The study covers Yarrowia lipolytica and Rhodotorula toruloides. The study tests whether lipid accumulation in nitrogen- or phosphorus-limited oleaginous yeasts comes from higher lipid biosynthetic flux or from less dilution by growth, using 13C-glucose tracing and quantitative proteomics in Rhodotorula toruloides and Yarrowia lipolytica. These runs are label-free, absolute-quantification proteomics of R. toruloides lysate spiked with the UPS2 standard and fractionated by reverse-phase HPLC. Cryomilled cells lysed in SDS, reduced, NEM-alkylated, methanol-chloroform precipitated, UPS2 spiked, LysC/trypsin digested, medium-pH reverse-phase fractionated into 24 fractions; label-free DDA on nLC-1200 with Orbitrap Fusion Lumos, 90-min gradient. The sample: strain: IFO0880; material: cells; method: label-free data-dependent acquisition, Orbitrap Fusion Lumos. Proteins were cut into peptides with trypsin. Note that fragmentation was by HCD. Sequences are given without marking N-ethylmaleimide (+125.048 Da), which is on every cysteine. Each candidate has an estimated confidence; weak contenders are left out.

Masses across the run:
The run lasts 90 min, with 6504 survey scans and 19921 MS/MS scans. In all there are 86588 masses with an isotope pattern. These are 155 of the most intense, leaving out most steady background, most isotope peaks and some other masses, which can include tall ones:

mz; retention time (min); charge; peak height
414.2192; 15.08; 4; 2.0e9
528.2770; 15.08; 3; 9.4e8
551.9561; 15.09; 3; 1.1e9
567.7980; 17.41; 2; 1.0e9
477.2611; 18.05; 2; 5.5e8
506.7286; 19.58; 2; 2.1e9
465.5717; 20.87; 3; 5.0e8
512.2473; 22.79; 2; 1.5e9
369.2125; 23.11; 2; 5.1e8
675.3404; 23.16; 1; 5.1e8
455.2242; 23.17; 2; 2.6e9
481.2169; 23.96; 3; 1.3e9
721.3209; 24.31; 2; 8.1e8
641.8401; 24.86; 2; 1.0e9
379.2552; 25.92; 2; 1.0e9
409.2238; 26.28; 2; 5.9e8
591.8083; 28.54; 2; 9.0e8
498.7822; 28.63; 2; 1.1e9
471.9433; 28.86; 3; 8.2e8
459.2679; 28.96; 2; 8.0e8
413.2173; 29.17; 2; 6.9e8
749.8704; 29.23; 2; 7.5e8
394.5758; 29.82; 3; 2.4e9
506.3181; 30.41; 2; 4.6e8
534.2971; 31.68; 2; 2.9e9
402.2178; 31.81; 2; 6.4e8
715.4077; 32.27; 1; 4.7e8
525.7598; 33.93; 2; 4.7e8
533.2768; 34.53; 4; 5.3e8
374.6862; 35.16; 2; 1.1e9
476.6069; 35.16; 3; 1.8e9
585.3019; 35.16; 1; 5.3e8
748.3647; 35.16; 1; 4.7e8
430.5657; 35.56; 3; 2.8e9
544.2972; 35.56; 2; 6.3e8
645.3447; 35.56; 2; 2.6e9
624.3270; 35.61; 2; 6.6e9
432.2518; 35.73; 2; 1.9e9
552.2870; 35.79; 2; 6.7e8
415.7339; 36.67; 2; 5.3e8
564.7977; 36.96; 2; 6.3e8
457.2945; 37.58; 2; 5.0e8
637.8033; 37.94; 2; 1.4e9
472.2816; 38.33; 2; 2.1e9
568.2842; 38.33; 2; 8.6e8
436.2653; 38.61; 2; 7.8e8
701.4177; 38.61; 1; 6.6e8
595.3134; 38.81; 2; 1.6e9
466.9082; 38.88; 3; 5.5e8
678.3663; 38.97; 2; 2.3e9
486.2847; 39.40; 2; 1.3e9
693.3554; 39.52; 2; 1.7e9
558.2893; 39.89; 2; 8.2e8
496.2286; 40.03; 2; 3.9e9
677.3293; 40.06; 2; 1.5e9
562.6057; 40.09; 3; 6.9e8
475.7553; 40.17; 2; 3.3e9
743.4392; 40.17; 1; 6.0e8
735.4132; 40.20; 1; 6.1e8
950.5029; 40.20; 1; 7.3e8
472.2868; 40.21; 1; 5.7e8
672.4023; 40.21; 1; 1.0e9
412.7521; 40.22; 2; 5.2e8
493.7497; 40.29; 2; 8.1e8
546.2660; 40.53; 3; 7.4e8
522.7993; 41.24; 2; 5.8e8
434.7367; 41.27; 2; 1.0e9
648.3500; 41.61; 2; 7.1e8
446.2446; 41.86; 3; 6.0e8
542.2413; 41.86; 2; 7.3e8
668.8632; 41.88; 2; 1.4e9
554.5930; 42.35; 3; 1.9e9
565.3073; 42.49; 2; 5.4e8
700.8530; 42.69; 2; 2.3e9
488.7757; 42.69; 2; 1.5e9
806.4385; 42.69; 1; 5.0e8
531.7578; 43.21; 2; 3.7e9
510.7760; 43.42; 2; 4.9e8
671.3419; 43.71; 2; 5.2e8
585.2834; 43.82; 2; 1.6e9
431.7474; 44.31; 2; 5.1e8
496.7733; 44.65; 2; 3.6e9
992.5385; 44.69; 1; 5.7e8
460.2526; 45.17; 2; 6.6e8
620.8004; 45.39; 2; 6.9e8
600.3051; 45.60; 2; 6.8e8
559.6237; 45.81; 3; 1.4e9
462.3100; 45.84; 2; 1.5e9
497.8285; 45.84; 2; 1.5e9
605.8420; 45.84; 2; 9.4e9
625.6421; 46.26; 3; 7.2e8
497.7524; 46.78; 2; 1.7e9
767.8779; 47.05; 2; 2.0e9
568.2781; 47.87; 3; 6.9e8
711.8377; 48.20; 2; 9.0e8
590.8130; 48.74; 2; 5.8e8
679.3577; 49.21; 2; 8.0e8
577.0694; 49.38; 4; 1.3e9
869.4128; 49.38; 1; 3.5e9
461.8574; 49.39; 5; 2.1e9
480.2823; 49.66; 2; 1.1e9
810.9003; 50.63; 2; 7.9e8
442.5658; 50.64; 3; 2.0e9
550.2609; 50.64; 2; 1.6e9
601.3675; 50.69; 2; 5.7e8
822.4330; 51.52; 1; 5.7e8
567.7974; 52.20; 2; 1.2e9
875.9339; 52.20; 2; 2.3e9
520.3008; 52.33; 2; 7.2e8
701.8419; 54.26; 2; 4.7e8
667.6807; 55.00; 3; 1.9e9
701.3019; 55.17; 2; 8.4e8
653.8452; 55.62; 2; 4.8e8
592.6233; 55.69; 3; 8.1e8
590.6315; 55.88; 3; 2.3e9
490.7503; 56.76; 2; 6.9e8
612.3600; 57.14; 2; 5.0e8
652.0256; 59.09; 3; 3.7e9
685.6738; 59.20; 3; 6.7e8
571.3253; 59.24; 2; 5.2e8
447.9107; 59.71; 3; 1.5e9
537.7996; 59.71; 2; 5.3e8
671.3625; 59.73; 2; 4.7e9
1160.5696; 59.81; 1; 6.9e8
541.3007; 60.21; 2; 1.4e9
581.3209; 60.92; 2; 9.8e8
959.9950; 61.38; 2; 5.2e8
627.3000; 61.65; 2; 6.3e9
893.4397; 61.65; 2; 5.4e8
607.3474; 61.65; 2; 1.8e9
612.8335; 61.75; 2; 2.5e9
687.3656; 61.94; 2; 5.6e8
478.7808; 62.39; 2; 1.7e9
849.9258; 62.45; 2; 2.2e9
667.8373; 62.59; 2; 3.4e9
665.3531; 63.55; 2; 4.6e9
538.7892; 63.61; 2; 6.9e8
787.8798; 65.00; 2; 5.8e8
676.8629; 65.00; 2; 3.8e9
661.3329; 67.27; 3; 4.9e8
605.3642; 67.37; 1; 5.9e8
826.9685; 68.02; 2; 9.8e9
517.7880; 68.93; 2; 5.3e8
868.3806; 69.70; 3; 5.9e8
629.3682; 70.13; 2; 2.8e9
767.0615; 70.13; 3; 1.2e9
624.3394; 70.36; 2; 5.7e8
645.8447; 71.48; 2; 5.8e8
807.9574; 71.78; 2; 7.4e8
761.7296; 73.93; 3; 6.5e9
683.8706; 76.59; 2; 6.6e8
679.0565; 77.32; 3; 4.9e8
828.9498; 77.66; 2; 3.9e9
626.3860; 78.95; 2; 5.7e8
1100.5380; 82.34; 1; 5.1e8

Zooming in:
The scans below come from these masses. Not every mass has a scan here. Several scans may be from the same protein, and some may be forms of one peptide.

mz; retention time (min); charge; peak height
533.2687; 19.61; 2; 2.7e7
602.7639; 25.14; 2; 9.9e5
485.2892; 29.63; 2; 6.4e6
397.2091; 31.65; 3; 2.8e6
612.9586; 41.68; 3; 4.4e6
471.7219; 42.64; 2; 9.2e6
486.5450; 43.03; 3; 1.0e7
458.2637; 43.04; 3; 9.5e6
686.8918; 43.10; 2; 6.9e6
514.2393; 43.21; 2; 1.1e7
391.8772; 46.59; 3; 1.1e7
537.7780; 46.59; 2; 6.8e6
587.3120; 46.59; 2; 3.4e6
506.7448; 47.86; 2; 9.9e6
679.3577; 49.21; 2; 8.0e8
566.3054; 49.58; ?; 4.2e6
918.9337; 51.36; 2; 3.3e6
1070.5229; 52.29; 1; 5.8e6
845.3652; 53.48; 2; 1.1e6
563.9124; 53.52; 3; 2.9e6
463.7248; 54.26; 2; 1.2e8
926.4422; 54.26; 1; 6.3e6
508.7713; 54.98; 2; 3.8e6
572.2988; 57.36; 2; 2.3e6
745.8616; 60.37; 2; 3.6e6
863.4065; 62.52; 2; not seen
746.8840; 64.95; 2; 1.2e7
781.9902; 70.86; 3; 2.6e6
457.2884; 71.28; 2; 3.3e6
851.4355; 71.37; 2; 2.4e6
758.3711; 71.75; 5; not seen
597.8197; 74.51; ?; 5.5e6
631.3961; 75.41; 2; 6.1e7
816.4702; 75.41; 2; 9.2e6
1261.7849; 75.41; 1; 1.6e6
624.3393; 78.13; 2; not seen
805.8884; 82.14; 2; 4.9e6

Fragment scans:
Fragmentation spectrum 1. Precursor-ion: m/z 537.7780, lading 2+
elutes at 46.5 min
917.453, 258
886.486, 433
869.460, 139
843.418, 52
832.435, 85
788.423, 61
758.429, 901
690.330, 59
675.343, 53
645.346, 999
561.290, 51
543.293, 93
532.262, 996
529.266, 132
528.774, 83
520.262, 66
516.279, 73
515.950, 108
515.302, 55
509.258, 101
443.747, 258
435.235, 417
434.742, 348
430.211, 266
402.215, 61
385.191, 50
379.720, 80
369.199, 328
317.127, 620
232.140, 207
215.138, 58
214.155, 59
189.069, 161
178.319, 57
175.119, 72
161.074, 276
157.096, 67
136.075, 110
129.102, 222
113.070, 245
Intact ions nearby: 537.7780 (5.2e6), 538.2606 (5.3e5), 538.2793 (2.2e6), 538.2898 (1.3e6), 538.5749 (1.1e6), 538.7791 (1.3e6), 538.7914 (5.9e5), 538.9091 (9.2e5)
Peptide candidates:
1. GMQLLYHGR (very high)
Protein: phosphatidylserine decarboxylase (RHTO0S_17e02256g, A0A061BEK6)
Peak labels:
- 175.119: y1
- 232.140: y2
- 369.199: y3
- 532.262: y4
- 645.346: y5
- 758.429: y6
- 379.720: y6 2+
- 886.486: y7
- 443.747: y7 2+
- 189.069: b2
- 317.127: b3
- 430.211: b4
- 543.293: b5
- 843.418: b7
- 869.460: y7-NH3
- 435.235: y7-NH3 2+
- 161.074: a2
- 402.215: a4
- 515.302: a5
- 528.774: p-H2O 2+
- 529.266: p-NH3 2+
- 136.075: imm. Y

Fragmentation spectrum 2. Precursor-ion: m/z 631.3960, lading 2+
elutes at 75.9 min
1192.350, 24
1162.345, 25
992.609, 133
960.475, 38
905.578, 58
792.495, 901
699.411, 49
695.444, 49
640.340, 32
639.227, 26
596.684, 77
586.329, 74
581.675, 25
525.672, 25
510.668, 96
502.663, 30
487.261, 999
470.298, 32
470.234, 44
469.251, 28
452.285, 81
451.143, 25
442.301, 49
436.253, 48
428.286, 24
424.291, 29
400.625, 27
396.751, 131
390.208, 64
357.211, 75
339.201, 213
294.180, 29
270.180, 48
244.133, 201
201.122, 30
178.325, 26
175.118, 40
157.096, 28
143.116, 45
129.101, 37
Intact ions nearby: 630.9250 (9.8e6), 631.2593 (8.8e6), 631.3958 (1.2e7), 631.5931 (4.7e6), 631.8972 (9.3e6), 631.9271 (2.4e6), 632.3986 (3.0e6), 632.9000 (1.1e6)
Peptide candidates:
1. GVLSLPPAVAPIK (very high)
Protein: glycine--tRNA ligase (AAT19DRAFT_15504, A0A2T0A7F7)
Peak labels:
- 428.286: y4
- 695.444: y7
- 792.495: y8
- 396.751: y8 2+
- 905.578: y9
- 992.609: y10
- 157.096: b2
- 270.180: b3
- 357.211: b4
- 470.298: b5
- 339.201: b4-H2O
- 452.285: b5-H2O
- 129.101: a2
- 442.301: a5
- 201.122: int. LS
- 436.253: int. PPAVA

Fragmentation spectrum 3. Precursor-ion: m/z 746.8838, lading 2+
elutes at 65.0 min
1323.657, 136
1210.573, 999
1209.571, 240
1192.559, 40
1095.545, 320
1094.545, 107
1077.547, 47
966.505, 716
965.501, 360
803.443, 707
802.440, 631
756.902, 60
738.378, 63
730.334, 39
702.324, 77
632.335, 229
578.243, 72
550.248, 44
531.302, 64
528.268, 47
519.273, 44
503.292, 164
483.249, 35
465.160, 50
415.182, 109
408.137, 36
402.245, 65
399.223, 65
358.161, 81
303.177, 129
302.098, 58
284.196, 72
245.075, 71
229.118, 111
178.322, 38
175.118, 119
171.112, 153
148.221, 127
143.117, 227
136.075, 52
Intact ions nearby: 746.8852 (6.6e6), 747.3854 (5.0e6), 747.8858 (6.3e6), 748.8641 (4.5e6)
Peptide candidates:
1. GLIDEYGLETVQR (very high)
Protein: Hydantoinase B/oxoprolinase domain-containing protein (AAT19DRAFT_9536, A0A2T0A2F8)
Peak labels:
- 175.118: y1
- 303.177: y2
- 402.245: y3
- 503.292: y4
- 632.335: y5
- 802.440: y7
- 965.501: y8
- 1094.545: y9
- 1209.571: y10
- 171.112: b2
- 284.196: b3
- 399.223: b4
- 528.268: b5
- 730.334: b7-H2O
- 143.117: a2
- 229.118: int. ID
- 245.075: int. DE
- 358.161: int. IDE
- 408.137: int. DEY
- 465.160: int. DEYG
- 136.075: imm. Y

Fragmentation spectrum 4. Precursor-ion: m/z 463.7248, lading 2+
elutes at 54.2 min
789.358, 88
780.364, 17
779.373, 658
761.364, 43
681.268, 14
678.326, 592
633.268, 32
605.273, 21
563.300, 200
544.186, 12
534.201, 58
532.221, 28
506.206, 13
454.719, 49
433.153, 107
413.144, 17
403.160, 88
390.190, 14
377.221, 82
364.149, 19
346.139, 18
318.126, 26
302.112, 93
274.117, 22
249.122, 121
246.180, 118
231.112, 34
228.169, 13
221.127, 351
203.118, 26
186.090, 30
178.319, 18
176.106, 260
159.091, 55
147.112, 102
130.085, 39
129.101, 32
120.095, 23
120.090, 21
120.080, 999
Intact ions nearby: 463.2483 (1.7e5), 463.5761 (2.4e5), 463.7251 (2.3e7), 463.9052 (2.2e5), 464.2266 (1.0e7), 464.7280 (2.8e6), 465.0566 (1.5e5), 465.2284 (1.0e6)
Peptide candidates:
1. FTDWMVK (very high)
Protein: glycine--tRNA ligase (AAT19DRAFT_15504, A0A2T0A7F7)
Peak labels:
- 147.112: y1
- 246.180: y2
- 377.221: y3
- 563.300: y4
- 678.326: y5
- 779.373: y6
- 390.190: y6 2+
- 249.122: b2
- 364.149: b3
- 681.268: b5
- 129.101: y1-H2O
- 130.085: y1-NH3
- 228.169: y2-H2O
- 761.364: y6-H2O
- 231.112: b2-H2O
- 346.139: b3-H2O
- 532.221: b4-H2O
- 221.127: a2
- 454.719: p-H2O 2+
- 274.117: int. DW-CO
- 302.112: int. DW
- 318.126: int. WM
- 403.160: int. TDW
- 433.153: int. DWM
- 534.201: int. TDWM
- 120.080: imm. F
- 159.091: imm. W

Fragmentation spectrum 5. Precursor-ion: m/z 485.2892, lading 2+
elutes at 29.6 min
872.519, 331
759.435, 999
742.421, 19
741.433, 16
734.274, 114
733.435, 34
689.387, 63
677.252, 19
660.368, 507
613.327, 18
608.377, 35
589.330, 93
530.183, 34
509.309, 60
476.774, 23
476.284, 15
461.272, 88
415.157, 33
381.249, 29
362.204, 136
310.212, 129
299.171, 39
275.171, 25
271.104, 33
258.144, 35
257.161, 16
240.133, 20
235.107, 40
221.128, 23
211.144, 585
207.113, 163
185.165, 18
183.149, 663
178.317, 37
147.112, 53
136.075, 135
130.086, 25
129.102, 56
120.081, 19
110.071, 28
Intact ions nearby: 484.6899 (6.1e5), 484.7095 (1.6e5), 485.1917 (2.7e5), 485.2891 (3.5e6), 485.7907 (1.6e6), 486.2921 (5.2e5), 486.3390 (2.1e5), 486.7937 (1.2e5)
Peptide candidates:
1. PLVAQVSQK (very high)
Protein: glycine--tRNA ligase (AAT19DRAFT_15504, A0A2T0A7F7)
Peak labels:
- 147.112: y1
- 275.171: y2
- 362.204: y3
- 461.272: y4
- 589.330: y5
- 660.368: y6
- 759.435: y7
- 872.519: y8
- 211.144: b2
- 310.212: b3
- 381.249: b4
- 509.309: b5
- 608.377: b6
- 129.102: y1-H2O
- 130.086: y1-NH3
- 257.161: y2-H2O
- 258.144: y2-NH3
- 183.149: a2
- 476.284: p-H2O 2+
- 476.774: p-NH3 2+
- 299.171: int. VAQ

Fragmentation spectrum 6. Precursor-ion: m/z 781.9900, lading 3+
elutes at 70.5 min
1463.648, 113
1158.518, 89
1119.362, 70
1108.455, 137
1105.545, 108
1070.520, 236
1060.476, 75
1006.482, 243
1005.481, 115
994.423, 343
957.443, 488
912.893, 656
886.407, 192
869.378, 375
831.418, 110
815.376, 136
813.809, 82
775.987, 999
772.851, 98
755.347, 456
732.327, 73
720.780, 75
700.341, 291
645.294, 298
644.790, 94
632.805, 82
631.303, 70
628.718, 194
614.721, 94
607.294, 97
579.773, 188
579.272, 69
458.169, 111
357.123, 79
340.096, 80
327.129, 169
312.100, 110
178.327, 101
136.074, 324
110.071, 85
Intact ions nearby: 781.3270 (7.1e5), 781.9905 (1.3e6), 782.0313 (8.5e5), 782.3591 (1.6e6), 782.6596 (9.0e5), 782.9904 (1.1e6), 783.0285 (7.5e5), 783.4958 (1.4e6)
Peptide candidates:
1. QCYSCGGMGHLAADCPSIR (very high)
Protein: BY PROTMAP: gi|647395273|emb|CDR36563.1| RHTO0S02e03840g1_1 [Rhodosporidium toruloides] (FGENESH: predicted gene_8.389, A0A0K3CI80)
Peak labels:
- 700.341: y5
- 815.376: y6
- 886.407: y7
- 957.443: y8
- 1070.520: y9
- 632.805: y11 2+
- 755.347: y14 2+
- 869.378: y15 2+
- 912.893: y16 2+
- 994.423: y17 2+
- 1108.455: y18 2+
- 357.123: b2
- 340.096: b2-NH3
- 1119.362: b9-H2O
- 628.718: b10-H2O 2+
- 720.780: b12-H2O 2+
- 813.809: b14-H2O 2+
- 775.987: p-H2O 3+
- 110.071: imm. H
- 136.074: imm. Y

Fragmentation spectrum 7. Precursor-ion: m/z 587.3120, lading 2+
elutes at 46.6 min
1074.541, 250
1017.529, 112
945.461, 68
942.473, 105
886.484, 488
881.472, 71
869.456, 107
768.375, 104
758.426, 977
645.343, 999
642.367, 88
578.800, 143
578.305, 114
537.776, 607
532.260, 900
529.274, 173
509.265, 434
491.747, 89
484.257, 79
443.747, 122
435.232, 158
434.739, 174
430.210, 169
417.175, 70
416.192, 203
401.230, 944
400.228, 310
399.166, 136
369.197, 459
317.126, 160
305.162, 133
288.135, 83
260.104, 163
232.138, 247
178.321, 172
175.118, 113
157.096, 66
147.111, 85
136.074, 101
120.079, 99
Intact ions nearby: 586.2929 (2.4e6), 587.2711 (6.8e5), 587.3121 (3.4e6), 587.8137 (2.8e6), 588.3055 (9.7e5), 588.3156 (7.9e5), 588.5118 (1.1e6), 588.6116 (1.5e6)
Relative to scan 1, this peptide measures about 99.07 Da heavier. The two peak together, so the shorter may have broken off the longer in the ion source. Recurring here: scan 1's y1, y2, y3, y4, y5, y6, y7 and y7 2+. Shifted by that mass: that scan's b2 to 288.135 (b3 here), b3 to 416.192 (b4 here), b4 to 529.274 (b5 here), b5 to 642.367 (b6 here), b7 to 942.473 (b8 here).
Peptide candidates:
1. VGMQLLYHGR (very high)
Protein: phosphatidylserine decarboxylase (RHTO0S_17e02256g, A0A061BEK6)
Peak labels:
- 175.118: y1
- 232.138: y2
- 369.197: y3
- 532.260: y4
- 645.343: y5
- 758.426: y6
- 886.484: y7
- 443.747: y7 2+
- 1017.529: y8
- 509.265: y8 2+
- 1074.541: y9
- 537.776: y9 2+
- 157.096: b2
- 288.135: b3
- 416.192: b4
- 529.274: b5
- 642.367: b6
- 942.473: b8
- 869.456: y7-NH3
- 435.232: y7-NH3 2+
- 399.166: b4-NH3
- 491.747: b9-NH3 2+
- 578.305: p-H2O 2+
- 578.800: p-NH3 2+
- 260.104: int. MQ
- 317.126: int. GMQ
- 430.210: int. GMQL
- 136.074: imm. Y

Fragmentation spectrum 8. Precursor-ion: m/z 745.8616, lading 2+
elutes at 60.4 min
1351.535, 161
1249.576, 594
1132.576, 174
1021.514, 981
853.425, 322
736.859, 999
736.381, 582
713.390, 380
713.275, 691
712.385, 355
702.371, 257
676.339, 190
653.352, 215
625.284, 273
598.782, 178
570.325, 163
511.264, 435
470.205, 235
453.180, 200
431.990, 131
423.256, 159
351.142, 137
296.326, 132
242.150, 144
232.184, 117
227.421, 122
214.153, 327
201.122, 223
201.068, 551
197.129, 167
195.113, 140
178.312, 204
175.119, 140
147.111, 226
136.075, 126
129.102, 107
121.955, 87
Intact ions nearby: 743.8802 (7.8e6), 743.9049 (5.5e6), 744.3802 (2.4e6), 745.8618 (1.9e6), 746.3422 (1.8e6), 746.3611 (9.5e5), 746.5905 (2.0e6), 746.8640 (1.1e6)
Peptide candidates:
1. QLCPASEDVYLK (high)
Protein: glutathione-specific gamma-glutamylcyclotransferase (AAT19DRAFT_11670, A0A2S9ZW84)
Peak labels:
- 147.111: y1
- 423.256: y3
- 853.425: y7
- 1021.514: y9
- 511.264: y9 2+
- 1249.576: y10
- 625.284: y10 2+
- 242.150: b2
- 470.205: b3
- 129.102: y1-H2O
- 453.180: b3-NH3
- 214.153: a2
- 736.859: p-H2O 2+
- 136.075: imm. Y

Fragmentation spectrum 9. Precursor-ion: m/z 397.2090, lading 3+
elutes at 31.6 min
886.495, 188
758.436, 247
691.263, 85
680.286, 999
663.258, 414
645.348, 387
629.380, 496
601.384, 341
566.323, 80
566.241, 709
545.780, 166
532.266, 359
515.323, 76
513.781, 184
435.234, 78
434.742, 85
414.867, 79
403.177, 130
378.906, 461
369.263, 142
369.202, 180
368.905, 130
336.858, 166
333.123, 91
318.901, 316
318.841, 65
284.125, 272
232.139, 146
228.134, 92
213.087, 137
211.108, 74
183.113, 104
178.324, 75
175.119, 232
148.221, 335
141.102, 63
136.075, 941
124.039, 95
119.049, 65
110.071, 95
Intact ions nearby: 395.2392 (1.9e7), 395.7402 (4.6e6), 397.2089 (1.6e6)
Compared with scan 7, this peptide measures about 16.00 Da heavier. Recurring here: that scan's y1, y2, y3, y4, y5, y6 and y7. Shifted by that mass, divided by the ion's charge: that scan's y9 2+ to 545.780.
Peptide candidates:
1. VGM[Oxidation]QLLYHGR (very high)
Protein: phosphatidylserine decarboxylase (RHTO0S_17e02256g, A0A061BEK6)
Peak labels:
- 175.119: y1
- 232.139: y2
- 369.202: y3
- 532.266: y4
- 645.348: y5
- 758.436: y6
- 886.495: y7
- 545.780: y9 2+
- 435.234: y7-NH3 2+
- 513.781: y9-CH4SO 2+
- 333.123: int. GM[Oxidation]Q
- 110.071: imm. H
- 136.075: imm. Y

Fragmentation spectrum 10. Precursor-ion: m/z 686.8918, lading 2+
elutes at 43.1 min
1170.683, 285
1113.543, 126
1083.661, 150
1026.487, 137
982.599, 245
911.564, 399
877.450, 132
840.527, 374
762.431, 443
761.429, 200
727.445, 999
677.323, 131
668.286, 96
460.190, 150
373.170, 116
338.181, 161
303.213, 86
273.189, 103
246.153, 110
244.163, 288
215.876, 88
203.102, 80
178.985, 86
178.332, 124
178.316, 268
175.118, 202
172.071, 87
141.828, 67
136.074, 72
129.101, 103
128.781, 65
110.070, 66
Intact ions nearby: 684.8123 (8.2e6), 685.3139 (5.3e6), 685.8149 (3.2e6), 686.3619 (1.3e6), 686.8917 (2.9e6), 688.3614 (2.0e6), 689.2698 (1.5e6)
Peptide candidates:
1. TTSTAALPLVDRK (very high)
Protein: chitin synthase (AAT19DRAFT_8908, A0A2T0AIQ8)
Peak labels:
- 303.213: y2
- 727.445: y6
- 840.527: y7
- 911.564: y8
- 982.599: y9
- 1170.683: y11
- 203.102: b2
- 129.101: y1-H2O
- 373.170: b4-H2O

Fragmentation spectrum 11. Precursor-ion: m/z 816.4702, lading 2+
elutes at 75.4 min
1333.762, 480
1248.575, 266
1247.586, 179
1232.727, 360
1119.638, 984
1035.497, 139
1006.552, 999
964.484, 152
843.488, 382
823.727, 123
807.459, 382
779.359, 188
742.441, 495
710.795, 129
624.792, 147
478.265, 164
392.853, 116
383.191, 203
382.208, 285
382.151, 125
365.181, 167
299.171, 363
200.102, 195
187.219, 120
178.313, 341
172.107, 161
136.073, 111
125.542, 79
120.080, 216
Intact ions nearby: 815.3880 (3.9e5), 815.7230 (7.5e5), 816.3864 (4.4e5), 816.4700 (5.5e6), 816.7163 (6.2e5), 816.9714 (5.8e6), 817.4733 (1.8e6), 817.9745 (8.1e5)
Peptide candidates:
1. QAVTIIYTPASNILK (very high)
Protein: RHTO0S09e03950g1_1 (RHTO0S_09e03950g, A0A061B4J8)
Peak labels:
- 742.441: y7
- 843.488: y8
- 1006.552: y9
- 1119.638: y10
- 1232.727: y11
- 1333.762: y12
- 200.102: b2
- 299.171: b3
- 382.208: b4-H2O
- 383.191: b4-NH3
- 172.107: a2
- 807.459: p-H2O 2+
- 136.073: imm. Y

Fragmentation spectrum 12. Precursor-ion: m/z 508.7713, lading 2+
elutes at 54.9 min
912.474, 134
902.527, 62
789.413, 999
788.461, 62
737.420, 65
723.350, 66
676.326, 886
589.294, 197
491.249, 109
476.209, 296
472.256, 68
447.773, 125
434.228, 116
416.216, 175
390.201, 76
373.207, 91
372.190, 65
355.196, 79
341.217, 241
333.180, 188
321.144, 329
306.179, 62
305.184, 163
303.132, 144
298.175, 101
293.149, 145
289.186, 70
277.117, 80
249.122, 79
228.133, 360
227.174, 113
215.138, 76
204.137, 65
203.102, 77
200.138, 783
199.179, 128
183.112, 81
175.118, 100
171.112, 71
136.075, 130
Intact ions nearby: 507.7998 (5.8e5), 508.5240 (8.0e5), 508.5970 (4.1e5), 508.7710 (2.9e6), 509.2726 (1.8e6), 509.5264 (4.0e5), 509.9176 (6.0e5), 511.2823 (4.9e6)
Peptide candidates:
1. NLLSLGEDR (very high)
Protein: chitin synthase (AAT19DRAFT_8908, A0A2T0AIQ8)
Peak labels:
- 175.118: y1
- 476.209: y4
- 589.294: y5
- 676.326: y6
- 789.413: y7
- 228.133: b2
- 341.217: b3
- 200.138: a2
- 171.112: int. LG
- 199.179: int. LL-CO
- 227.174: int. LL

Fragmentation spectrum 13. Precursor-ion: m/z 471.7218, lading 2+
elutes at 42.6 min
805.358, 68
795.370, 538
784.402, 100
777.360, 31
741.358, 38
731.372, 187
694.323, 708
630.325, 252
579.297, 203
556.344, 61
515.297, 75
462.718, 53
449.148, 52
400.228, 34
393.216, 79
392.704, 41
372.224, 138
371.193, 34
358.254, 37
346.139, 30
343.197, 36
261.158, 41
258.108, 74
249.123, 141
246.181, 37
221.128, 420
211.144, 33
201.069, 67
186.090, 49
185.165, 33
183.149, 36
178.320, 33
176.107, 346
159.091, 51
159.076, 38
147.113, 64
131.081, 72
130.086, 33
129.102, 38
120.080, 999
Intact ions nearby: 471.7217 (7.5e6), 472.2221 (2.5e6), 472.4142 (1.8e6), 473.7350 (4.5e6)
Against scan 4, the neutral mass is about 15.99 Da heavier. Shared peaks include scan 4's b2, y1 and y2. Moved by the same mass: that scan's y3 to 393.216, y4 to 579.297, y5 to 694.323, y6 to 795.370.
Peptide candidates:
1. FTDWM[Oxidation]VK (very high)
Protein: glycine--tRNA ligase (AAT19DRAFT_15504, A0A2T0A7F7)
Peak labels:
- 147.113: y1
- 246.181: y2
- 393.216: y3
- 579.297: y4
- 694.323: y5
- 795.370: y6
- 249.123: b2
- 129.102: y1-H2O
- 130.086: y1-NH3
- 515.297: y4-CH4SO
- 630.325: y5-CH4SO
- 731.372: y6-CH4SO
- 777.360: y6-H2O
- 346.139: b3-H2O
- 221.128: a2
- 462.718: p-H2O 2+
- 449.148: int. DWM[Oxidation]
- 120.080: imm. F
- 159.091: imm. W

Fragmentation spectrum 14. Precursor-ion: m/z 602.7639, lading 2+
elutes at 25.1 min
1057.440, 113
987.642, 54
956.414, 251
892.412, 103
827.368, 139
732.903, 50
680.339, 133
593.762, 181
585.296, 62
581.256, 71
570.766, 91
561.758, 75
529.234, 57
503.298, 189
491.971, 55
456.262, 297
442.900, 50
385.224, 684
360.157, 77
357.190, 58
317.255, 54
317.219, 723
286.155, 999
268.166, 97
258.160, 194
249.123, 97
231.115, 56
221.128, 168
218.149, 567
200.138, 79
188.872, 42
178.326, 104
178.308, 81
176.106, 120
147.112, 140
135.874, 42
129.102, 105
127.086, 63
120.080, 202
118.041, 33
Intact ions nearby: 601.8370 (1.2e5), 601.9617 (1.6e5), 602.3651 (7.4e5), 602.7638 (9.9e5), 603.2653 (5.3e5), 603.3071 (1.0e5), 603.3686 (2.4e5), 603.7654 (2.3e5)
Peptide candidates:
1. FTEM[Oxidation]VM[Oxidation]TEGK (very high)
Protein: 4-aminobutyrate aminotransferase / (S)-3-amino-2-methylpropionate transaminase (Rt10032_c13g5053, A0A511KMD6)
Peak labels:
- 147.112: y1
- 581.256: y5
- 680.339: y6
- 827.368: y7
- 956.414: y8
- 1057.440: y9
- 529.234: y9 2+
- 249.123: b2
- 129.102: y1-H2O
- 892.412: y8-CH4SO
- 231.115: b2-H2O
- 360.157: b3-H2O
- 221.128: a2
- 570.766: p-CH4SO 2+
- 593.762: p-H2O 2+
- 120.080: imm. F

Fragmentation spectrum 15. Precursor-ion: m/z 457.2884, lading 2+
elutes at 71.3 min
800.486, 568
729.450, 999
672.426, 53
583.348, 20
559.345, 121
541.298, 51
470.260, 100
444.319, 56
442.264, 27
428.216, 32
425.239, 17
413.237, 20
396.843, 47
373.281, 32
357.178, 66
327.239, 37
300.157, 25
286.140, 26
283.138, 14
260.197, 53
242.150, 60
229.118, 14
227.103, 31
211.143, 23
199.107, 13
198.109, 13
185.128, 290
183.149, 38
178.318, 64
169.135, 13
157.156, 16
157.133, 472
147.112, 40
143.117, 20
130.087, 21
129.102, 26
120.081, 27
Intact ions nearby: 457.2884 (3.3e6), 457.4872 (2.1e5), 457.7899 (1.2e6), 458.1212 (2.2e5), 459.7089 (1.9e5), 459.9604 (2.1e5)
Peptide candidates:
1. LAGIDALLK (very high)
Protein: ATP synthase subunit 5, mitochondrial (FGENESH: predicted gene_3.592, A0A0K3CCM0)
Peak labels:
- 147.112: y1
- 260.197: y2
- 373.281: y3
- 444.319: y4
- 559.345: y5
- 672.426: y6
- 729.450: y7
- 800.486: y8
- 185.128: b2
- 242.150: b3
- 470.260: b5
- 541.298: b6
- 129.102: y1-H2O
- 130.087: y1-NH3
- 157.133: a2
- 442.264: a5
- 229.118: int. ID
- 286.140: int. GID
- 300.157: int. IDA
- 357.178: int. AGID
- 413.237: int. IDAL

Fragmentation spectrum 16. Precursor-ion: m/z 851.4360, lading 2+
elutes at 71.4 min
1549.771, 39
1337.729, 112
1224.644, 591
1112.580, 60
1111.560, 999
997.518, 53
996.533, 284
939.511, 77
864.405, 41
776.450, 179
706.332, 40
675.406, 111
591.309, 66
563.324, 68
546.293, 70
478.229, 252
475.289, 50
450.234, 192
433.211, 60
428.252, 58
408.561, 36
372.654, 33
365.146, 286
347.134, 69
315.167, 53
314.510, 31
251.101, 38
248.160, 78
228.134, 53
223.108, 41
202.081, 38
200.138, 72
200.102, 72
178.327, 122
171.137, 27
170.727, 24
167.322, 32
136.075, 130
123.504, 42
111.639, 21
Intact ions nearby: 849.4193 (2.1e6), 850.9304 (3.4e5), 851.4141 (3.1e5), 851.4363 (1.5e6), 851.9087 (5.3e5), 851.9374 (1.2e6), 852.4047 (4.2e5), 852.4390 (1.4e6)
Peptide candidates:
1. YSNLIN[Deamidated]GYTSLNLTK (very high)
Protein: Adenylosuccinate synthetase (AAT19DRAFT_12170, A0A2T0AFH0)
Peak labels:
- 248.160: y2
- 475.289: y4
- 675.406: y6
- 776.450: y7
- 939.511: y8
- 996.533: y9
- 1111.560: y10
- 1224.644: y11
- 1337.729: y12
- 251.101: b2
- 365.146: b3
- 478.229: b4
- 591.309: b5
- 706.332: b6
- 347.134: b3-H2O
- 223.108: a2
- 450.234: a4
- 200.138: int. NL-CO
- 202.081: int. SN
- 228.134: int. NL
- 315.167: int. SNL
- 428.252: int. SNLI
- 136.075: imm. Y

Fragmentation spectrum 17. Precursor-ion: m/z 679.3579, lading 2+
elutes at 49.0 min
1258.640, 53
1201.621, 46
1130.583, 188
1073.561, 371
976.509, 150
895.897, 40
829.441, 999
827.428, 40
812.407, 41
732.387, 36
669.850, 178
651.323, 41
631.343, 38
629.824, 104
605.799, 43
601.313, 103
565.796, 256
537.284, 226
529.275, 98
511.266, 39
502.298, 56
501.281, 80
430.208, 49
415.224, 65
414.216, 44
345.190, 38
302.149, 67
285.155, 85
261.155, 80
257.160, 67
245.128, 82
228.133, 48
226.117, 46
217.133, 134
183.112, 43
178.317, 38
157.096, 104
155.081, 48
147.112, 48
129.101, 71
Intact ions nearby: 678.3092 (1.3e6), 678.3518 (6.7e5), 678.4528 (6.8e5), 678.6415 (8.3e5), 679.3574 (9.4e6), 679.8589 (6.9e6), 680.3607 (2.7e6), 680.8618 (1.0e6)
Peptide candidates:
1. VGAGPFPTEQLNK (very high)
Protein: Adenylosuccinate synthetase (AAT19DRAFT_12170, A0A2T0AFH0)
Peak labels:
- 147.112: y1
- 261.155: y2
- 502.298: y4
- 631.343: y5
- 732.387: y6
- 829.441: y7
- 415.224: y7 2+
- 976.509: y8
- 1073.561: y9
- 537.284: y9 2+
- 1130.583: y10
- 565.796: y10 2+
- 1201.621: y11
- 601.313: y11 2+
- 1258.640: y12
- 629.824: y12 2+
- 157.096: b2
- 228.133: b3
- 285.155: b4
- 529.275: b6
- 812.407: y7-NH3
- 511.266: b6-H2O
- 129.101: a2
- 257.160: a4
- 501.281: a6
- 155.081: int. GP
- 217.133: int. PF-CO
- 226.117: int. AGP
- 245.128: int. PF
- 302.149: int. GPF

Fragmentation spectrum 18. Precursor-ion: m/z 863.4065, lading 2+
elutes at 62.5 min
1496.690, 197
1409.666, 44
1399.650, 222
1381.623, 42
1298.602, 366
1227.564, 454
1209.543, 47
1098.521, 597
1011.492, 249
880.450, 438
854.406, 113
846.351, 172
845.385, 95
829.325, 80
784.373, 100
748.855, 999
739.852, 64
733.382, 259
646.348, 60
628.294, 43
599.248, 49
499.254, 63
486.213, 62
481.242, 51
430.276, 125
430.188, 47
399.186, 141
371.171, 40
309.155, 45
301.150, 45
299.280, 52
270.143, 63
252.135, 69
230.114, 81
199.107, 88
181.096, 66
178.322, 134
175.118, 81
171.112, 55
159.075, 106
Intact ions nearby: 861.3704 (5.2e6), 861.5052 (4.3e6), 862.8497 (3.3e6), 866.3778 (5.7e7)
Peptide candidates:
1. TGAPTAESMFSTDAALR (very high)
Protein: SH3 domain-containing protein (AAT19DRAFT_8926, A0A2T0AIM1)
Peak labels:
- 175.118: y1
- 430.276: y4
- 646.348: y6
- 733.382: y7
- 880.450: y8
- 1011.492: y9
- 1098.521: y10
- 1227.564: y11
- 1298.602: y12
- 1399.650: y13
- 1496.690: y14
- 748.855: y14 2+
- 784.373: y15 2+
- 159.075: b2
- 230.114: b3
- 499.254: b6
- 628.294: b7
- 1209.543: y11-H2O
- 739.852: y14-H2O 2+
- 309.155: b4-H2O
- 481.242: b6-H2O
- 854.406: p-H2O 2+
- 171.112: int. PT-CO
- 181.096: int. PT-H2O
- 199.107: int. PT
- 252.135: int. APT-H2O
- 270.143: int. APT
- 399.186: int. PTAE

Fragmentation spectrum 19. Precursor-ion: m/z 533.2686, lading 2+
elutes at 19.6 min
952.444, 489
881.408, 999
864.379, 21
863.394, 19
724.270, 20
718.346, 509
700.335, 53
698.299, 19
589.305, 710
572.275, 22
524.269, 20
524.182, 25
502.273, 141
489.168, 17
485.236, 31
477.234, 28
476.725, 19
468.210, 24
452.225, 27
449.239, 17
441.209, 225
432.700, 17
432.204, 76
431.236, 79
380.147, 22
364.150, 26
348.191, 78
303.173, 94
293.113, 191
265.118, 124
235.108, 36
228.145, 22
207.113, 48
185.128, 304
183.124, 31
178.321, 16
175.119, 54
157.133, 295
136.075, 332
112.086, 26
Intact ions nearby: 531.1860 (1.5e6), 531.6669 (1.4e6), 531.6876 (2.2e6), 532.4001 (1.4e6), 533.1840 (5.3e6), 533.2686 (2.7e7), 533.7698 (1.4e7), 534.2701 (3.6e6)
Peptide candidates:
1. IAYESAQQR (very high)
Protein: RHTO0S09e03950g1_1 (RHTO0S_09e03950g, A0A061B4J8)
Peak labels:
- 175.119: y1
- 303.173: y2
- 431.236: y3
- 502.273: y4
- 589.305: y5
- 718.346: y6
- 881.408: y7
- 441.209: y7 2+
- 952.444: y8
- 476.725: y8 2+
- 185.128: b2
- 348.191: b3
- 477.234: b4
- 572.275: y5-NH3
- 700.335: y6-H2O
- 863.394: y7-H2O
- 864.379: y7-NH3
- 432.204: y7-H2O 2+
- 432.700: y7-NH3 2+
- 468.210: y8-NH3 2+
- 157.133: a2
- 449.239: a4
- 524.269: p-H2O 2+
- 207.113: int. AY-CO
- 235.108: int. AY
- 265.118: int. YE-CO
- 293.113: int. YE
- 364.150: int. AYE
- 380.147: int. YES
- 112.086: imm. R-NH3
- 136.075: imm. Y

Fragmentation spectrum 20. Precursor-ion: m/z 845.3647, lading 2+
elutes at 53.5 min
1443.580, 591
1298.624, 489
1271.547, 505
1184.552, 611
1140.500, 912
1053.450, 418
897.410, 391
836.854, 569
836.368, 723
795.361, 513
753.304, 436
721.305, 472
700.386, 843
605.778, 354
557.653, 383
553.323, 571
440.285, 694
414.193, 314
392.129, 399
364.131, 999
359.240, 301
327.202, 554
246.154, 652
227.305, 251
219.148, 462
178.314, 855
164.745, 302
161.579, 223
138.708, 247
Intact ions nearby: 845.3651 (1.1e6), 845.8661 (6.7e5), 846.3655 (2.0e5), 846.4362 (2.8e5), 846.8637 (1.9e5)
Peptide candidates:
1. CYNCQQFGHIAR (very high)
Protein: BY PROTMAP: gi|647395273|emb|CDR36563.1| RHTO0S02e03840g1_1 [Rhodosporidium toruloides] (FGENESH: predicted gene_8.389, A0A0K3CI80)
Peak labels:
- 246.154: y2
- 359.240: y3
- 553.323: y5
- 700.386: y6
- 1184.552: y9
- 1298.624: y10
- 392.129: b2
- 364.131: a2
- 836.368: p-H2O 2+
- 836.854: p-NH3 2+

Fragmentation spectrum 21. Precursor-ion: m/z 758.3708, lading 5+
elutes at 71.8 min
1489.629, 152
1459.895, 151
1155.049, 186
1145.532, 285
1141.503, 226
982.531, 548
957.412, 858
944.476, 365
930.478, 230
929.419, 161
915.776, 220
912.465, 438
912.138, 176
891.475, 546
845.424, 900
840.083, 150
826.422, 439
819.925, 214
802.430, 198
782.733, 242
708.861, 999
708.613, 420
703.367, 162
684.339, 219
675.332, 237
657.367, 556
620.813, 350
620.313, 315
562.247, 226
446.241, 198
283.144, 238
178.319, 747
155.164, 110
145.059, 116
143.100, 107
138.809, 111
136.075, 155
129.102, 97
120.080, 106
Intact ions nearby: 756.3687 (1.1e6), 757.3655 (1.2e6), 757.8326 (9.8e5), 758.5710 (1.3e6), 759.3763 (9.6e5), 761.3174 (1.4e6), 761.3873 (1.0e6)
Peptide candidates:
1. SGSQQHFGGAPSIGMLSQHELASLQGYQPHPGTLGGR (high)
Protein: chitin synthase (AAT19DRAFT_8908, A0A2T0AIQ8)
Peak labels:
- 657.367: y7
- 891.475: y9
- 446.241: y9 2+
- 620.313: y12 2+
- 684.339: y13 2+
- 819.925: y16 2+
- 782.733: y22 3+
- 826.422: y23 3+
- 845.424: y24 3+
- 912.138: y26 3+
- 944.476: y27 3+
- 145.059: b2
- 957.412: b10
- 1141.503: b12
- 675.332: y13-H2O 2+
- 562.247: b12-H2O 2+
- 1145.532: b23-H2O 2+
- 929.419: a10
- 120.080: imm. F
- 136.075: imm. Y
- 620.813: y12 2+ isotope
- 912.465: y26 3+ isotope

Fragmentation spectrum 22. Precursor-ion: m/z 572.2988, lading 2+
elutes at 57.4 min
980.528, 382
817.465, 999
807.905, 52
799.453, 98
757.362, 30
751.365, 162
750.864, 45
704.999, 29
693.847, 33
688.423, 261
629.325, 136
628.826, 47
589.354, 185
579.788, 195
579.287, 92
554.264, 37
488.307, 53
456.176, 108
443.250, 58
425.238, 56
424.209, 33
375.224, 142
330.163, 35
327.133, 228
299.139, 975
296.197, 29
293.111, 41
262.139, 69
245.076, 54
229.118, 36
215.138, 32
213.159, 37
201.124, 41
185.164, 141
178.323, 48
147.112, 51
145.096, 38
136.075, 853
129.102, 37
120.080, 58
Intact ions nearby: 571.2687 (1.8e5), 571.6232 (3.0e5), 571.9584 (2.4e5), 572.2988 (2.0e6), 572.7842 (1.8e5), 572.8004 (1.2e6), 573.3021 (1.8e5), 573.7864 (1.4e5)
Peptide candidates:
1. YYEVTILDK (very high)
Protein: Competence/damage-inducible protein CinA (FGENESH: predicted gene_6.4, A0A0K3CJ52)
Peak labels:
- 147.112: y1
- 262.139: y2
- 375.224: y3
- 488.307: y4
- 589.354: y5
- 688.423: y6
- 817.465: y7
- 980.528: y8
- 327.133: b2
- 456.176: b3
- 129.102: y1-H2O
- 799.453: y7-H2O
- 751.365: b6-H2O
- 299.139: a2
- 201.124: int. VT
- 215.138: int. TI
- 229.118: int. EV
- 293.111: int. YE
- 330.163: int. EVT
- 443.250: int. EVTI
- 136.075: imm. Y

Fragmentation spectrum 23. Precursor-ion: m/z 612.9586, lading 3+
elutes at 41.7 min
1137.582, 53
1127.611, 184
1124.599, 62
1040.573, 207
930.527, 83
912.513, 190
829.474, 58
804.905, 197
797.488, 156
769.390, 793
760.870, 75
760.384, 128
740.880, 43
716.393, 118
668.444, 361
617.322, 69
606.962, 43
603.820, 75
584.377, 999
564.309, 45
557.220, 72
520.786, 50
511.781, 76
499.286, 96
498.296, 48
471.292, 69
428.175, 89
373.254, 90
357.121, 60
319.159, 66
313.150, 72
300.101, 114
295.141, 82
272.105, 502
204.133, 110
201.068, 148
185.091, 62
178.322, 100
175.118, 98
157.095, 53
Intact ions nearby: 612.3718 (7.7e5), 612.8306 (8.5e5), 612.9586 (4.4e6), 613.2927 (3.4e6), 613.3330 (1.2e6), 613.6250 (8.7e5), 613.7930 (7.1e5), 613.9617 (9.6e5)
Peptide candidates:
1. CAGGNNAGHTIVANIDGK (very high)
Protein: Adenylosuccinate synthetase (AAT19DRAFT_12170, A0A2T0AFH0)
Peak labels:
- 204.133: y2
- 319.159: y3
- 617.322: y6
- 716.393: y7
- 829.474: y8
- 930.527: y9
- 1124.599: y11
- 740.880: y15 2+
- 769.390: y16 2+
- 804.905: y17 2+
- 300.101: b2
- 357.121: b3
- 912.513: y9-H2O
- 760.384: y16-H2O 2+
- 760.870: y16-NH3 2+
- 201.068: a1
- 272.105: a2
- 606.962: p-H2O 3+

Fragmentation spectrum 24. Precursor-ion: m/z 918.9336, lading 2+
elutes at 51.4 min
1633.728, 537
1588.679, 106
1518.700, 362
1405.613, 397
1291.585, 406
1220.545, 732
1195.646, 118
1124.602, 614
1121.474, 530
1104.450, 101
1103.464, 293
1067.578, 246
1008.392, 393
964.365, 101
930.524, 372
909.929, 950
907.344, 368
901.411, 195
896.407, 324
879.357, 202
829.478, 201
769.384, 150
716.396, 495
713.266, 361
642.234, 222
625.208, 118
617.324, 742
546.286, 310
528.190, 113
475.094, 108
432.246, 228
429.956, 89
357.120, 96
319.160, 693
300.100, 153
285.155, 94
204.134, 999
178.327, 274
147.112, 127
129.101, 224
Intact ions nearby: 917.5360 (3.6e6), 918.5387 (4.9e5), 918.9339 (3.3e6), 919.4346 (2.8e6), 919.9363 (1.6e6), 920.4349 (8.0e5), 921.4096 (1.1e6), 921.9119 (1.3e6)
The same neutral mass as scan 23, in a different charge state, but 10 min later. Recurring here: that scan's y2, y3, y6, y7, y8, y9, y11 and y16 2+.
Peptide candidates:
1. CAGGNNAGHTIVANIDGK (very high)
Protein: Adenylosuccinate synthetase (AAT19DRAFT_12170, A0A2T0AFH0)
Peak labels:
- 147.112: y1
- 204.134: y2
- 319.160: y3
- 432.246: y4
- 546.286: y5
- 617.324: y6
- 716.396: y7
- 829.478: y8
- 930.524: y9
- 1067.578: y10
- 1124.602: y11
- 1195.646: y12
- 769.384: y16 2+
- 300.100: b2
- 357.120: b3
- 528.190: b5
- 642.234: b6
- 713.266: b7
- 907.344: b9
- 1008.392: b10
- 1121.474: b11
- 1220.545: b12
- 1291.585: b13
- 1405.613: b14
- 1518.700: b15
- 1633.728: b16
- 129.101: y1-H2O
- 625.208: b6-NH3
- 1103.464: b11-H2O
- 1104.450: b11-NH3
- 909.929: p-H2O 2+
- 285.155: int. VAN

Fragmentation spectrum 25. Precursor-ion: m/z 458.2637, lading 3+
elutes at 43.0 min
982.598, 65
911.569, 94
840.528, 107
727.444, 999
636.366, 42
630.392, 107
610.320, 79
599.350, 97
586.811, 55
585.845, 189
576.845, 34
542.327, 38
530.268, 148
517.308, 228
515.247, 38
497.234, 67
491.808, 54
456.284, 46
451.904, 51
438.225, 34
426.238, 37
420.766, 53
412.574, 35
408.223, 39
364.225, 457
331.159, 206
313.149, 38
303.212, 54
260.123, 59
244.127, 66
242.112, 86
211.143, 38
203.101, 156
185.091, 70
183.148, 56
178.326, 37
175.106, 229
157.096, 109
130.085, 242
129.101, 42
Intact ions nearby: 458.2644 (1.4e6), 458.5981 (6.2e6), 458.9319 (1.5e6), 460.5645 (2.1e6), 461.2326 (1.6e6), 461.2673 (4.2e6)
The same neutral mass as scan 10, in a different charge state and at about the same time. Recurring here: scan 10's b2, y2, y6, y7, y8 and y9.
Peptide candidates:
1. TTSTAALPLVDRK (very high)
Protein: chitin synthase (AAT19DRAFT_8908, A0A2T0AIQ8)
Peak labels:
- 303.212: y2
- 517.308: y4
- 630.392: y5
- 727.444: y6
- 364.225: y6 2+
- 840.528: y7
- 420.766: y7 2+
- 911.569: y8
- 456.284: y8 2+
- 982.598: y9
- 491.808: y9 2+
- 542.327: y10 2+
- 585.845: y11 2+
- 636.366: y12 2+
- 203.101: b2
- 129.101: y1-H2O
- 130.085: y1-NH3
- 576.845: y11-H2O 2+
- 185.091: b2-H2O
- 515.247: b6-H2O
- 175.106: a2
- 183.148: int. LP-CO
- 211.143: int. LP
- 242.112: int. STA-H2O
- 244.127: int. TAA
- 260.123: int. STA
- 331.159: int. STAA

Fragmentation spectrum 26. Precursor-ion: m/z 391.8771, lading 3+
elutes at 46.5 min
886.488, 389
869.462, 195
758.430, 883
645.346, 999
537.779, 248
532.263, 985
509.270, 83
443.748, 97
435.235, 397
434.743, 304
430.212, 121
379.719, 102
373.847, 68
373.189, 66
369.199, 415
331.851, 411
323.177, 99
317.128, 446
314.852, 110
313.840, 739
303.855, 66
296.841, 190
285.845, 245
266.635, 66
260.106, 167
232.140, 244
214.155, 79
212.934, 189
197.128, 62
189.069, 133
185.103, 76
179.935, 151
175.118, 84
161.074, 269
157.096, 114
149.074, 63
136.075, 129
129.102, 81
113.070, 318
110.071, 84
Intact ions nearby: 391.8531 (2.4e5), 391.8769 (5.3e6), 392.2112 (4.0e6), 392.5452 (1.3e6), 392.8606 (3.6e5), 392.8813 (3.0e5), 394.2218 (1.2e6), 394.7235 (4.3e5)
The same neutral mass as scan 7, at another charge and at about the same time. Recurring here: that scan's y3, y4, y5, y6, y7, y7 2+, y8 2+ and y9 2+.
Peptide candidates:
1. VGMQLLYHGR (very high)
Protein: phosphatidylserine decarboxylase (RHTO0S_17e02256g, A0A061BEK6)
Peak labels:
- 175.118: y1
- 232.140: y2
- 369.199: y3
- 185.103: y3 2+
- 532.263: y4
- 266.635: y4 2+
- 645.346: y5
- 323.177: y5 2+
- 758.430: y6
- 379.719: y6 2+
- 886.488: y7
- 443.748: y7 2+
- 509.270: y8 2+
- 537.779: y9 2+
- 157.096: b2
- 869.462: y7-NH3
- 435.235: y7-NH3 2+
- 129.102: a2
- 161.074: int. GM-CO
- 189.069: int. GM
- 260.106: int. MQ
- 317.128: int. GMQ
- 373.189: int. MQL
- 430.212: int. GMQL
- 110.071: imm. H
- 136.075: imm. Y

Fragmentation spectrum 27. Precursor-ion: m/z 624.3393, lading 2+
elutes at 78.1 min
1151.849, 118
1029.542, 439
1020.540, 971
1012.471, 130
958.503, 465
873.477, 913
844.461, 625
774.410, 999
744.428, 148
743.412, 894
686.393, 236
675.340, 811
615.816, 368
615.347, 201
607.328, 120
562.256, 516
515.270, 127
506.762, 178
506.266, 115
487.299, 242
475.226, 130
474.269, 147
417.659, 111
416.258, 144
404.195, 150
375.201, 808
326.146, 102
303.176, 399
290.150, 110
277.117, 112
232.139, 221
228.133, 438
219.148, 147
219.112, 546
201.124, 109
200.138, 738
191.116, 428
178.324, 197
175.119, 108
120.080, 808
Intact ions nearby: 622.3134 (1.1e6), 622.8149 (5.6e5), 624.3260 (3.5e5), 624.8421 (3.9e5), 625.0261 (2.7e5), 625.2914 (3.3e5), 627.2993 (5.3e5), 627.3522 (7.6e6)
Peptide candidates:
1. NLFVVLSENGR (very high)
Protein: ATP synthase subunit 5, mitochondrial (FGENESH: predicted gene_3.592, A0A0K3CCM0)
Peak labels:
- 175.119: y1
- 232.139: y2
- 475.226: y4
- 562.256: y5
- 675.340: y6
- 774.410: y7
- 873.477: y8
- 1020.540: y9
- 228.133: b2
- 375.201: b3
- 474.269: b4
- 200.138: a2
- 201.124: int. LS
- 120.080: imm. F

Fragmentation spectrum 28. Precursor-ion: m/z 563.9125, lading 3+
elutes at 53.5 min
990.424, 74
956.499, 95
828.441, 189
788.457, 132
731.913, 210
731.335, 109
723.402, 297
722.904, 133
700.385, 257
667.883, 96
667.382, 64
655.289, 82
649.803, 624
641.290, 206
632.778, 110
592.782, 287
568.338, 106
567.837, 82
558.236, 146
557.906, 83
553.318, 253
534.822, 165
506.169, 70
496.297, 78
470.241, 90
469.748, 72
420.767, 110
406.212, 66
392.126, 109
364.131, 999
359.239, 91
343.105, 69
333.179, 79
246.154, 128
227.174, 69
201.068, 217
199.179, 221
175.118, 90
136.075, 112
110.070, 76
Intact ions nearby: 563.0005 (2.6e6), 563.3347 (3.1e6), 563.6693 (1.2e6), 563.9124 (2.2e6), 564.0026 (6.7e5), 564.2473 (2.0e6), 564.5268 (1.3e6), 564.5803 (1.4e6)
The same neutral mass as scan 20, in a different charge state and at about the same time. Shared peaks include that scan's b2, y2, y3, y5 and y6.
Peptide candidates:
1. CYNCQQFGHIAR (very high)
Protein: BY PROTMAP: gi|647395273|emb|CDR36563.1| RHTO0S02e03840g1_1 [Rhodosporidium toruloides] (FGENESH: predicted gene_8.389, A0A0K3CI80)
Peak labels:
- 175.118: y1
- 246.154: y2
- 359.239: y3
- 496.297: y4
- 553.318: y5
- 700.385: y6
- 828.441: y7
- 956.499: y8
- 592.782: y9 2+
- 649.803: y10 2+
- 731.335: y11 2+
- 392.126: b2
- 506.169: b3
- 406.212: y7-NH3 2+
- 470.241: y8-NH3 2+
- 641.290: y10-NH3 2+
- 201.068: a1
- 364.131: a2
- 557.906: p-H2O 3+
- 558.236: p-NH3 3+
- 343.105: int. NC
- 110.070: imm. H
- 136.075: imm. Y

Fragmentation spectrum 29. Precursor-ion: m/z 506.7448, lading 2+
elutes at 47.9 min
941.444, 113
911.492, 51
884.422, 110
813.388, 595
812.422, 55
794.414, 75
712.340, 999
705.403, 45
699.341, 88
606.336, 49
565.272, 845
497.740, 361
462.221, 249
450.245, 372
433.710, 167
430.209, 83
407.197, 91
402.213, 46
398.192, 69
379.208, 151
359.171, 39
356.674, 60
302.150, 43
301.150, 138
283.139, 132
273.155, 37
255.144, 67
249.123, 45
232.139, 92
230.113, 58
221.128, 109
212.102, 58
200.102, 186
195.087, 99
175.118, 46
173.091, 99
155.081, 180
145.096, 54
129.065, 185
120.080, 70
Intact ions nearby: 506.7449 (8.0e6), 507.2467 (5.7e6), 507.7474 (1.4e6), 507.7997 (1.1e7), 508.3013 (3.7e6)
Peptide candidates:
1. AGATFDAFGR (very high)
Protein: Mitochondrial distribution and morphology protein 10 (MDM10, A0A061AVM5)
Peak labels:
- 175.118: y1
- 232.139: y2
- 379.208: y3
- 450.245: y4
- 565.272: y5
- 283.139: y5 2+
- 712.340: y6
- 356.674: y6 2+
- 813.388: y7
- 407.197: y7 2+
- 884.422: y8
- 941.444: y9
- 129.065: b2
- 200.102: b3
- 301.150: b4
- 398.192: y7-H2O 2+
- 433.710: y8-H2O 2+
- 462.221: y9-H2O 2+
- 430.209: b5-H2O
- 273.155: a4
- 497.740: p-H2O 2+
- 145.096: int. AT-CO
- 155.081: int. AT-H2O
- 173.091: int. AT
- 212.102: int. GAT-H2O
- 221.128: int. TF-CO
- 230.113: int. GAT
- 249.123: int. TF
- 120.080: imm. F

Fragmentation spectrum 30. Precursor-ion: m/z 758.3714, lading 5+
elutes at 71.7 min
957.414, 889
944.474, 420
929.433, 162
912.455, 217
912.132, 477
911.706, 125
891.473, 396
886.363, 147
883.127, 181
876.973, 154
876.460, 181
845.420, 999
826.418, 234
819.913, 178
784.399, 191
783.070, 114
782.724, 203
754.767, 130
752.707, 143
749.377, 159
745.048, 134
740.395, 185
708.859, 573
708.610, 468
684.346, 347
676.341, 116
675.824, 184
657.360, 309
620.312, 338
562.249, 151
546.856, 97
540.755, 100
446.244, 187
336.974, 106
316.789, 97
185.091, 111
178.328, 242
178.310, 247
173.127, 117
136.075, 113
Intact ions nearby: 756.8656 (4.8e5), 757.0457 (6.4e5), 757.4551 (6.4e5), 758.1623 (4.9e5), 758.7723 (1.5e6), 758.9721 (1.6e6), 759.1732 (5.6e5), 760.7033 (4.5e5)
The same precursor as scan 21 and at about the same time. Shared peaks include scan 21's y12 2+, y13 2+, y16 2+, y22 3+, y23 3+, y24 3+, y26 3+ and y27 3+.
Peptide candidates:
1. SGSQQHFGGAPSIGMLSQHELASLQGYQPHPGTLGGR (high)
Protein: chitin synthase (AAT19DRAFT_8908, A0A2T0AIQ8)
Peak labels:
- 657.360: y7
- 891.473: y9
- 446.244: y9 2+
- 620.312: y12 2+
- 684.346: y13 2+
- 784.399: y15 2+
- 819.913: y16 2+
- 876.460: y17 2+
- 745.048: y21 3+
- 782.724: y22 3+
- 826.418: y23 3+
- 845.420: y24 3+
- 883.127: y25 3+
- 912.132: y26 3+
- 944.474: y27 3+
- 886.363: b9
- 957.414: b10
- 675.824: y13-NH3 2+
- 562.249: b12-H2O 2+
- 754.767: p-H2O 5+
- 185.091: int. PS
- 136.075: imm. Y

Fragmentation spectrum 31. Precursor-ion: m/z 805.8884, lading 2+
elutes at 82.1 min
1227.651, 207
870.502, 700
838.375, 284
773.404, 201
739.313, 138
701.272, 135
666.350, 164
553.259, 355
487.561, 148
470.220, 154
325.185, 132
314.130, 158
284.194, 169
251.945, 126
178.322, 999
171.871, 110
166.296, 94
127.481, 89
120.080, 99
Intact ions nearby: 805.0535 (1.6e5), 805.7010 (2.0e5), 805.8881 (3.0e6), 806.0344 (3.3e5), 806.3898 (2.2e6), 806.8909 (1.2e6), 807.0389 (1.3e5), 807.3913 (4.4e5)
Peptide candidates:
1. DCPLNAVPAETATIA (low)
Protein: BY PROTMAP: gi|647395273|emb|CDR36563.1| RHTO0S02e03840g1_1 [Rhodosporidium toruloides] (FGENESH: predicted gene_8.389, A0A0K3CI80), if the peptide is right
Peak labels:
- 773.404: y8
- 739.313: b6
- 838.375: b7

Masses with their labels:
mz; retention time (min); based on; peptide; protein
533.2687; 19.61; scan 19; IAYESAQQR; RHTO0S09e03950g1_1 (A0A061B4J8)
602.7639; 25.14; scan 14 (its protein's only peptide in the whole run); FTEM[Oxidation]VM[Oxidation]TEGK; 4-aminobutyrate aminotransferase / (S)-3-amino-2-methylpropionate transaminase (A0A511KMD6) (rests on one peptide)
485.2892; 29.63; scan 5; PLVAQVSQK; glycine--tRNA ligase (A0A2T0A7F7)
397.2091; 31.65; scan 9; VGM[Oxidation]QLLYHGR; phosphatidylserine decarboxylase (A0A061BEK6)
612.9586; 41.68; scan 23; CAGGNNAGHTIVANIDGK; Adenylosuccinate synthetase (A0A2T0AFH0)
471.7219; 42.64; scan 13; FTDWM[Oxidation]VK; glycine--tRNA ligase (A0A2T0A7F7)
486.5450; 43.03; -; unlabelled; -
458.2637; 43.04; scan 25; TTSTAALPLVDRK; chitin synthase (A0A2T0AIQ8)
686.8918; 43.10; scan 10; TTSTAALPLVDRK; chitin synthase (A0A2T0AIQ8)
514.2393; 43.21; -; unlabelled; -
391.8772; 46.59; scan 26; VGMQLLYHGR; phosphatidylserine decarboxylase (A0A061BEK6)
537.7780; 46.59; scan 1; GMQLLYHGR; phosphatidylserine decarboxylase (A0A061BEK6)
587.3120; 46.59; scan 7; VGMQLLYHGR; phosphatidylserine decarboxylase (A0A061BEK6)
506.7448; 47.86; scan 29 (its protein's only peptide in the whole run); AGATFDAFGR; MDM10 (rests on one peptide)
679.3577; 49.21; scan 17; VGAGPFPTEQLNK; Adenylosuccinate synthetase (A0A2T0AFH0)
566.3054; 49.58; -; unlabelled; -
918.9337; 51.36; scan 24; CAGGNNAGHTIVANIDGK; Adenylosuccinate synthetase (A0A2T0AFH0)
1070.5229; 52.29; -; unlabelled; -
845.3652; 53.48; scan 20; CYNCQQFGHIAR; BY PROTMAP: gi|647395273|emb|CDR36563.1| RHTO0S02e03840g1_1 [Rhodosporidium toruloides] (A0A0K3CI80)
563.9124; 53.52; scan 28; CYNCQQFGHIAR; BY PROTMAP: gi|647395273|emb|CDR36563.1| RHTO0S02e03840g1_1 [Rhodosporidium toruloides] (A0A0K3CI80)
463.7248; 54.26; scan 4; FTDWMVK; glycine--tRNA ligase (A0A2T0A7F7)
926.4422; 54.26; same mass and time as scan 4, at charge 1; FTDWMVK; glycine--tRNA ligase (A0A2T0A7F7)
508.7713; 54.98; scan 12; NLLSLGEDR; chitin synthase (A0A2T0AIQ8)
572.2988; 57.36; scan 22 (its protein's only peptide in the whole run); YYEVTILDK; Competence/damage-inducible protein CinA (A0A0K3CJ52) (rests on one peptide)
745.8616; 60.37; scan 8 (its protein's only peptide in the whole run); QLCPASEDVYLK; glutathione-specific gamma-glutamylcyclotransferase (A0A2S9ZW84) (rests on one peptide)
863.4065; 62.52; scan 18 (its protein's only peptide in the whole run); TGAPTAESMFSTDAALR; SH3 domain-containing protein (A0A2T0AIM1) (rests on one peptide)
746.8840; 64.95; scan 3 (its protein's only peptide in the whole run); GLIDEYGLETVQR; Hydantoinase B/oxoprolinase domain-containing protein (A0A2T0A2F8) (rests on one peptide)
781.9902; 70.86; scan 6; QCYSCGGMGHLAADCPSIR; BY PROTMAP: gi|647395273|emb|CDR36563.1| RHTO0S02e03840g1_1 [Rhodosporidium toruloides] (A0A0K3CI80)
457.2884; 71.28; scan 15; LAGIDALLK; ATP synthase subunit 5, mitochondrial (A0A0K3CCM0)
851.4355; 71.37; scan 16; YSNLIN[Deamidated]GYTSLNLTK; Adenylosuccinate synthetase (A0A2T0AFH0)
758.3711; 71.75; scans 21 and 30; SGSQQHFGGAPSIGMLSQHELASLQGYQPHPGTLGGR; chitin synthase (A0A2T0AIQ8)
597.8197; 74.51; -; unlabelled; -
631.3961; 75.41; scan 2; GVLSLPPAVAPIK; glycine--tRNA ligase (A0A2T0A7F7)
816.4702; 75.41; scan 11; QAVTIIYTPASNILK; RHTO0S09e03950g1_1 (A0A061B4J8)
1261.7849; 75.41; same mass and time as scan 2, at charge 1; GVLSLPPAVAPIK; glycine--tRNA ligase (A0A2T0A7F7)
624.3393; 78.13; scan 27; NLFVVLSENGR; ATP synthase subunit 5, mitochondrial (A0A0K3CCM0)
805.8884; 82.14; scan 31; DCPLNAVPAETATIA (uncertain); BY PROTMAP: gi|647395273|emb|CDR36563.1| RHTO0S02e03840g1_1 [Rhodosporidium toruloides] (A0A0K3CI80), if the peptide is right

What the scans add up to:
- Scans 1, 7, 9 and 26: 2 peptides of phosphatidylserine decarboxylase (RHTO0S_17e02256g, A0A061BEK6). These scans cover residues 87-96 of its 372 residues.
- Scans 2, 4, 5 and 13: 3 peptides of glycine--tRNA ligase (AAT19DRAFT_15504, A0A2T0A7F7). These scans cover residues 167-173, 602-614 and 628-636 of its 729 residues.
- Scans 6, 20 and 28: 2 peptides of BY PROTMAP: gi|647395273|emb|CDR36563.1| RHTO0S02e03840g1_1 [Rhodosporidium toruloides] (FGENESH: predicted gene_8.389, A0A0K3CI80). These scans cover residues 57-75 and 87-98 of its 214 residues. Scan 31 may belong here too.
- Scans 10, 12, 21, 25 and 30: 3 peptides of chitin synthase (AAT19DRAFT_8908, A0A2T0AIQ8). These scans cover residues 842-854, 1558-1566 and 1814-1850 of its 1976 residues.
- Scans 11 and 19: 2 peptides of RHTO0S09e03950g1_1 (RHTO0S_09e03950g, A0A061B4J8). These scans cover residues 86-100 and 149-157 of its 222 residues.
- Scans 15 and 27: 2 peptides of ATP synthase subunit 5, mitochondrial (FGENESH: predicted gene_3.592, A0A0K3CCM0). These scans cover residues 83-91 and 104-114 of its 212 residues.
- Scans 16, 17, 23 and 24: 3 peptides of Adenylosuccinate synthetase (AAT19DRAFT_12170, A0A2T0AFH0). These scans cover residues 40-57, 280-292 and 324-338 of its 435 residues.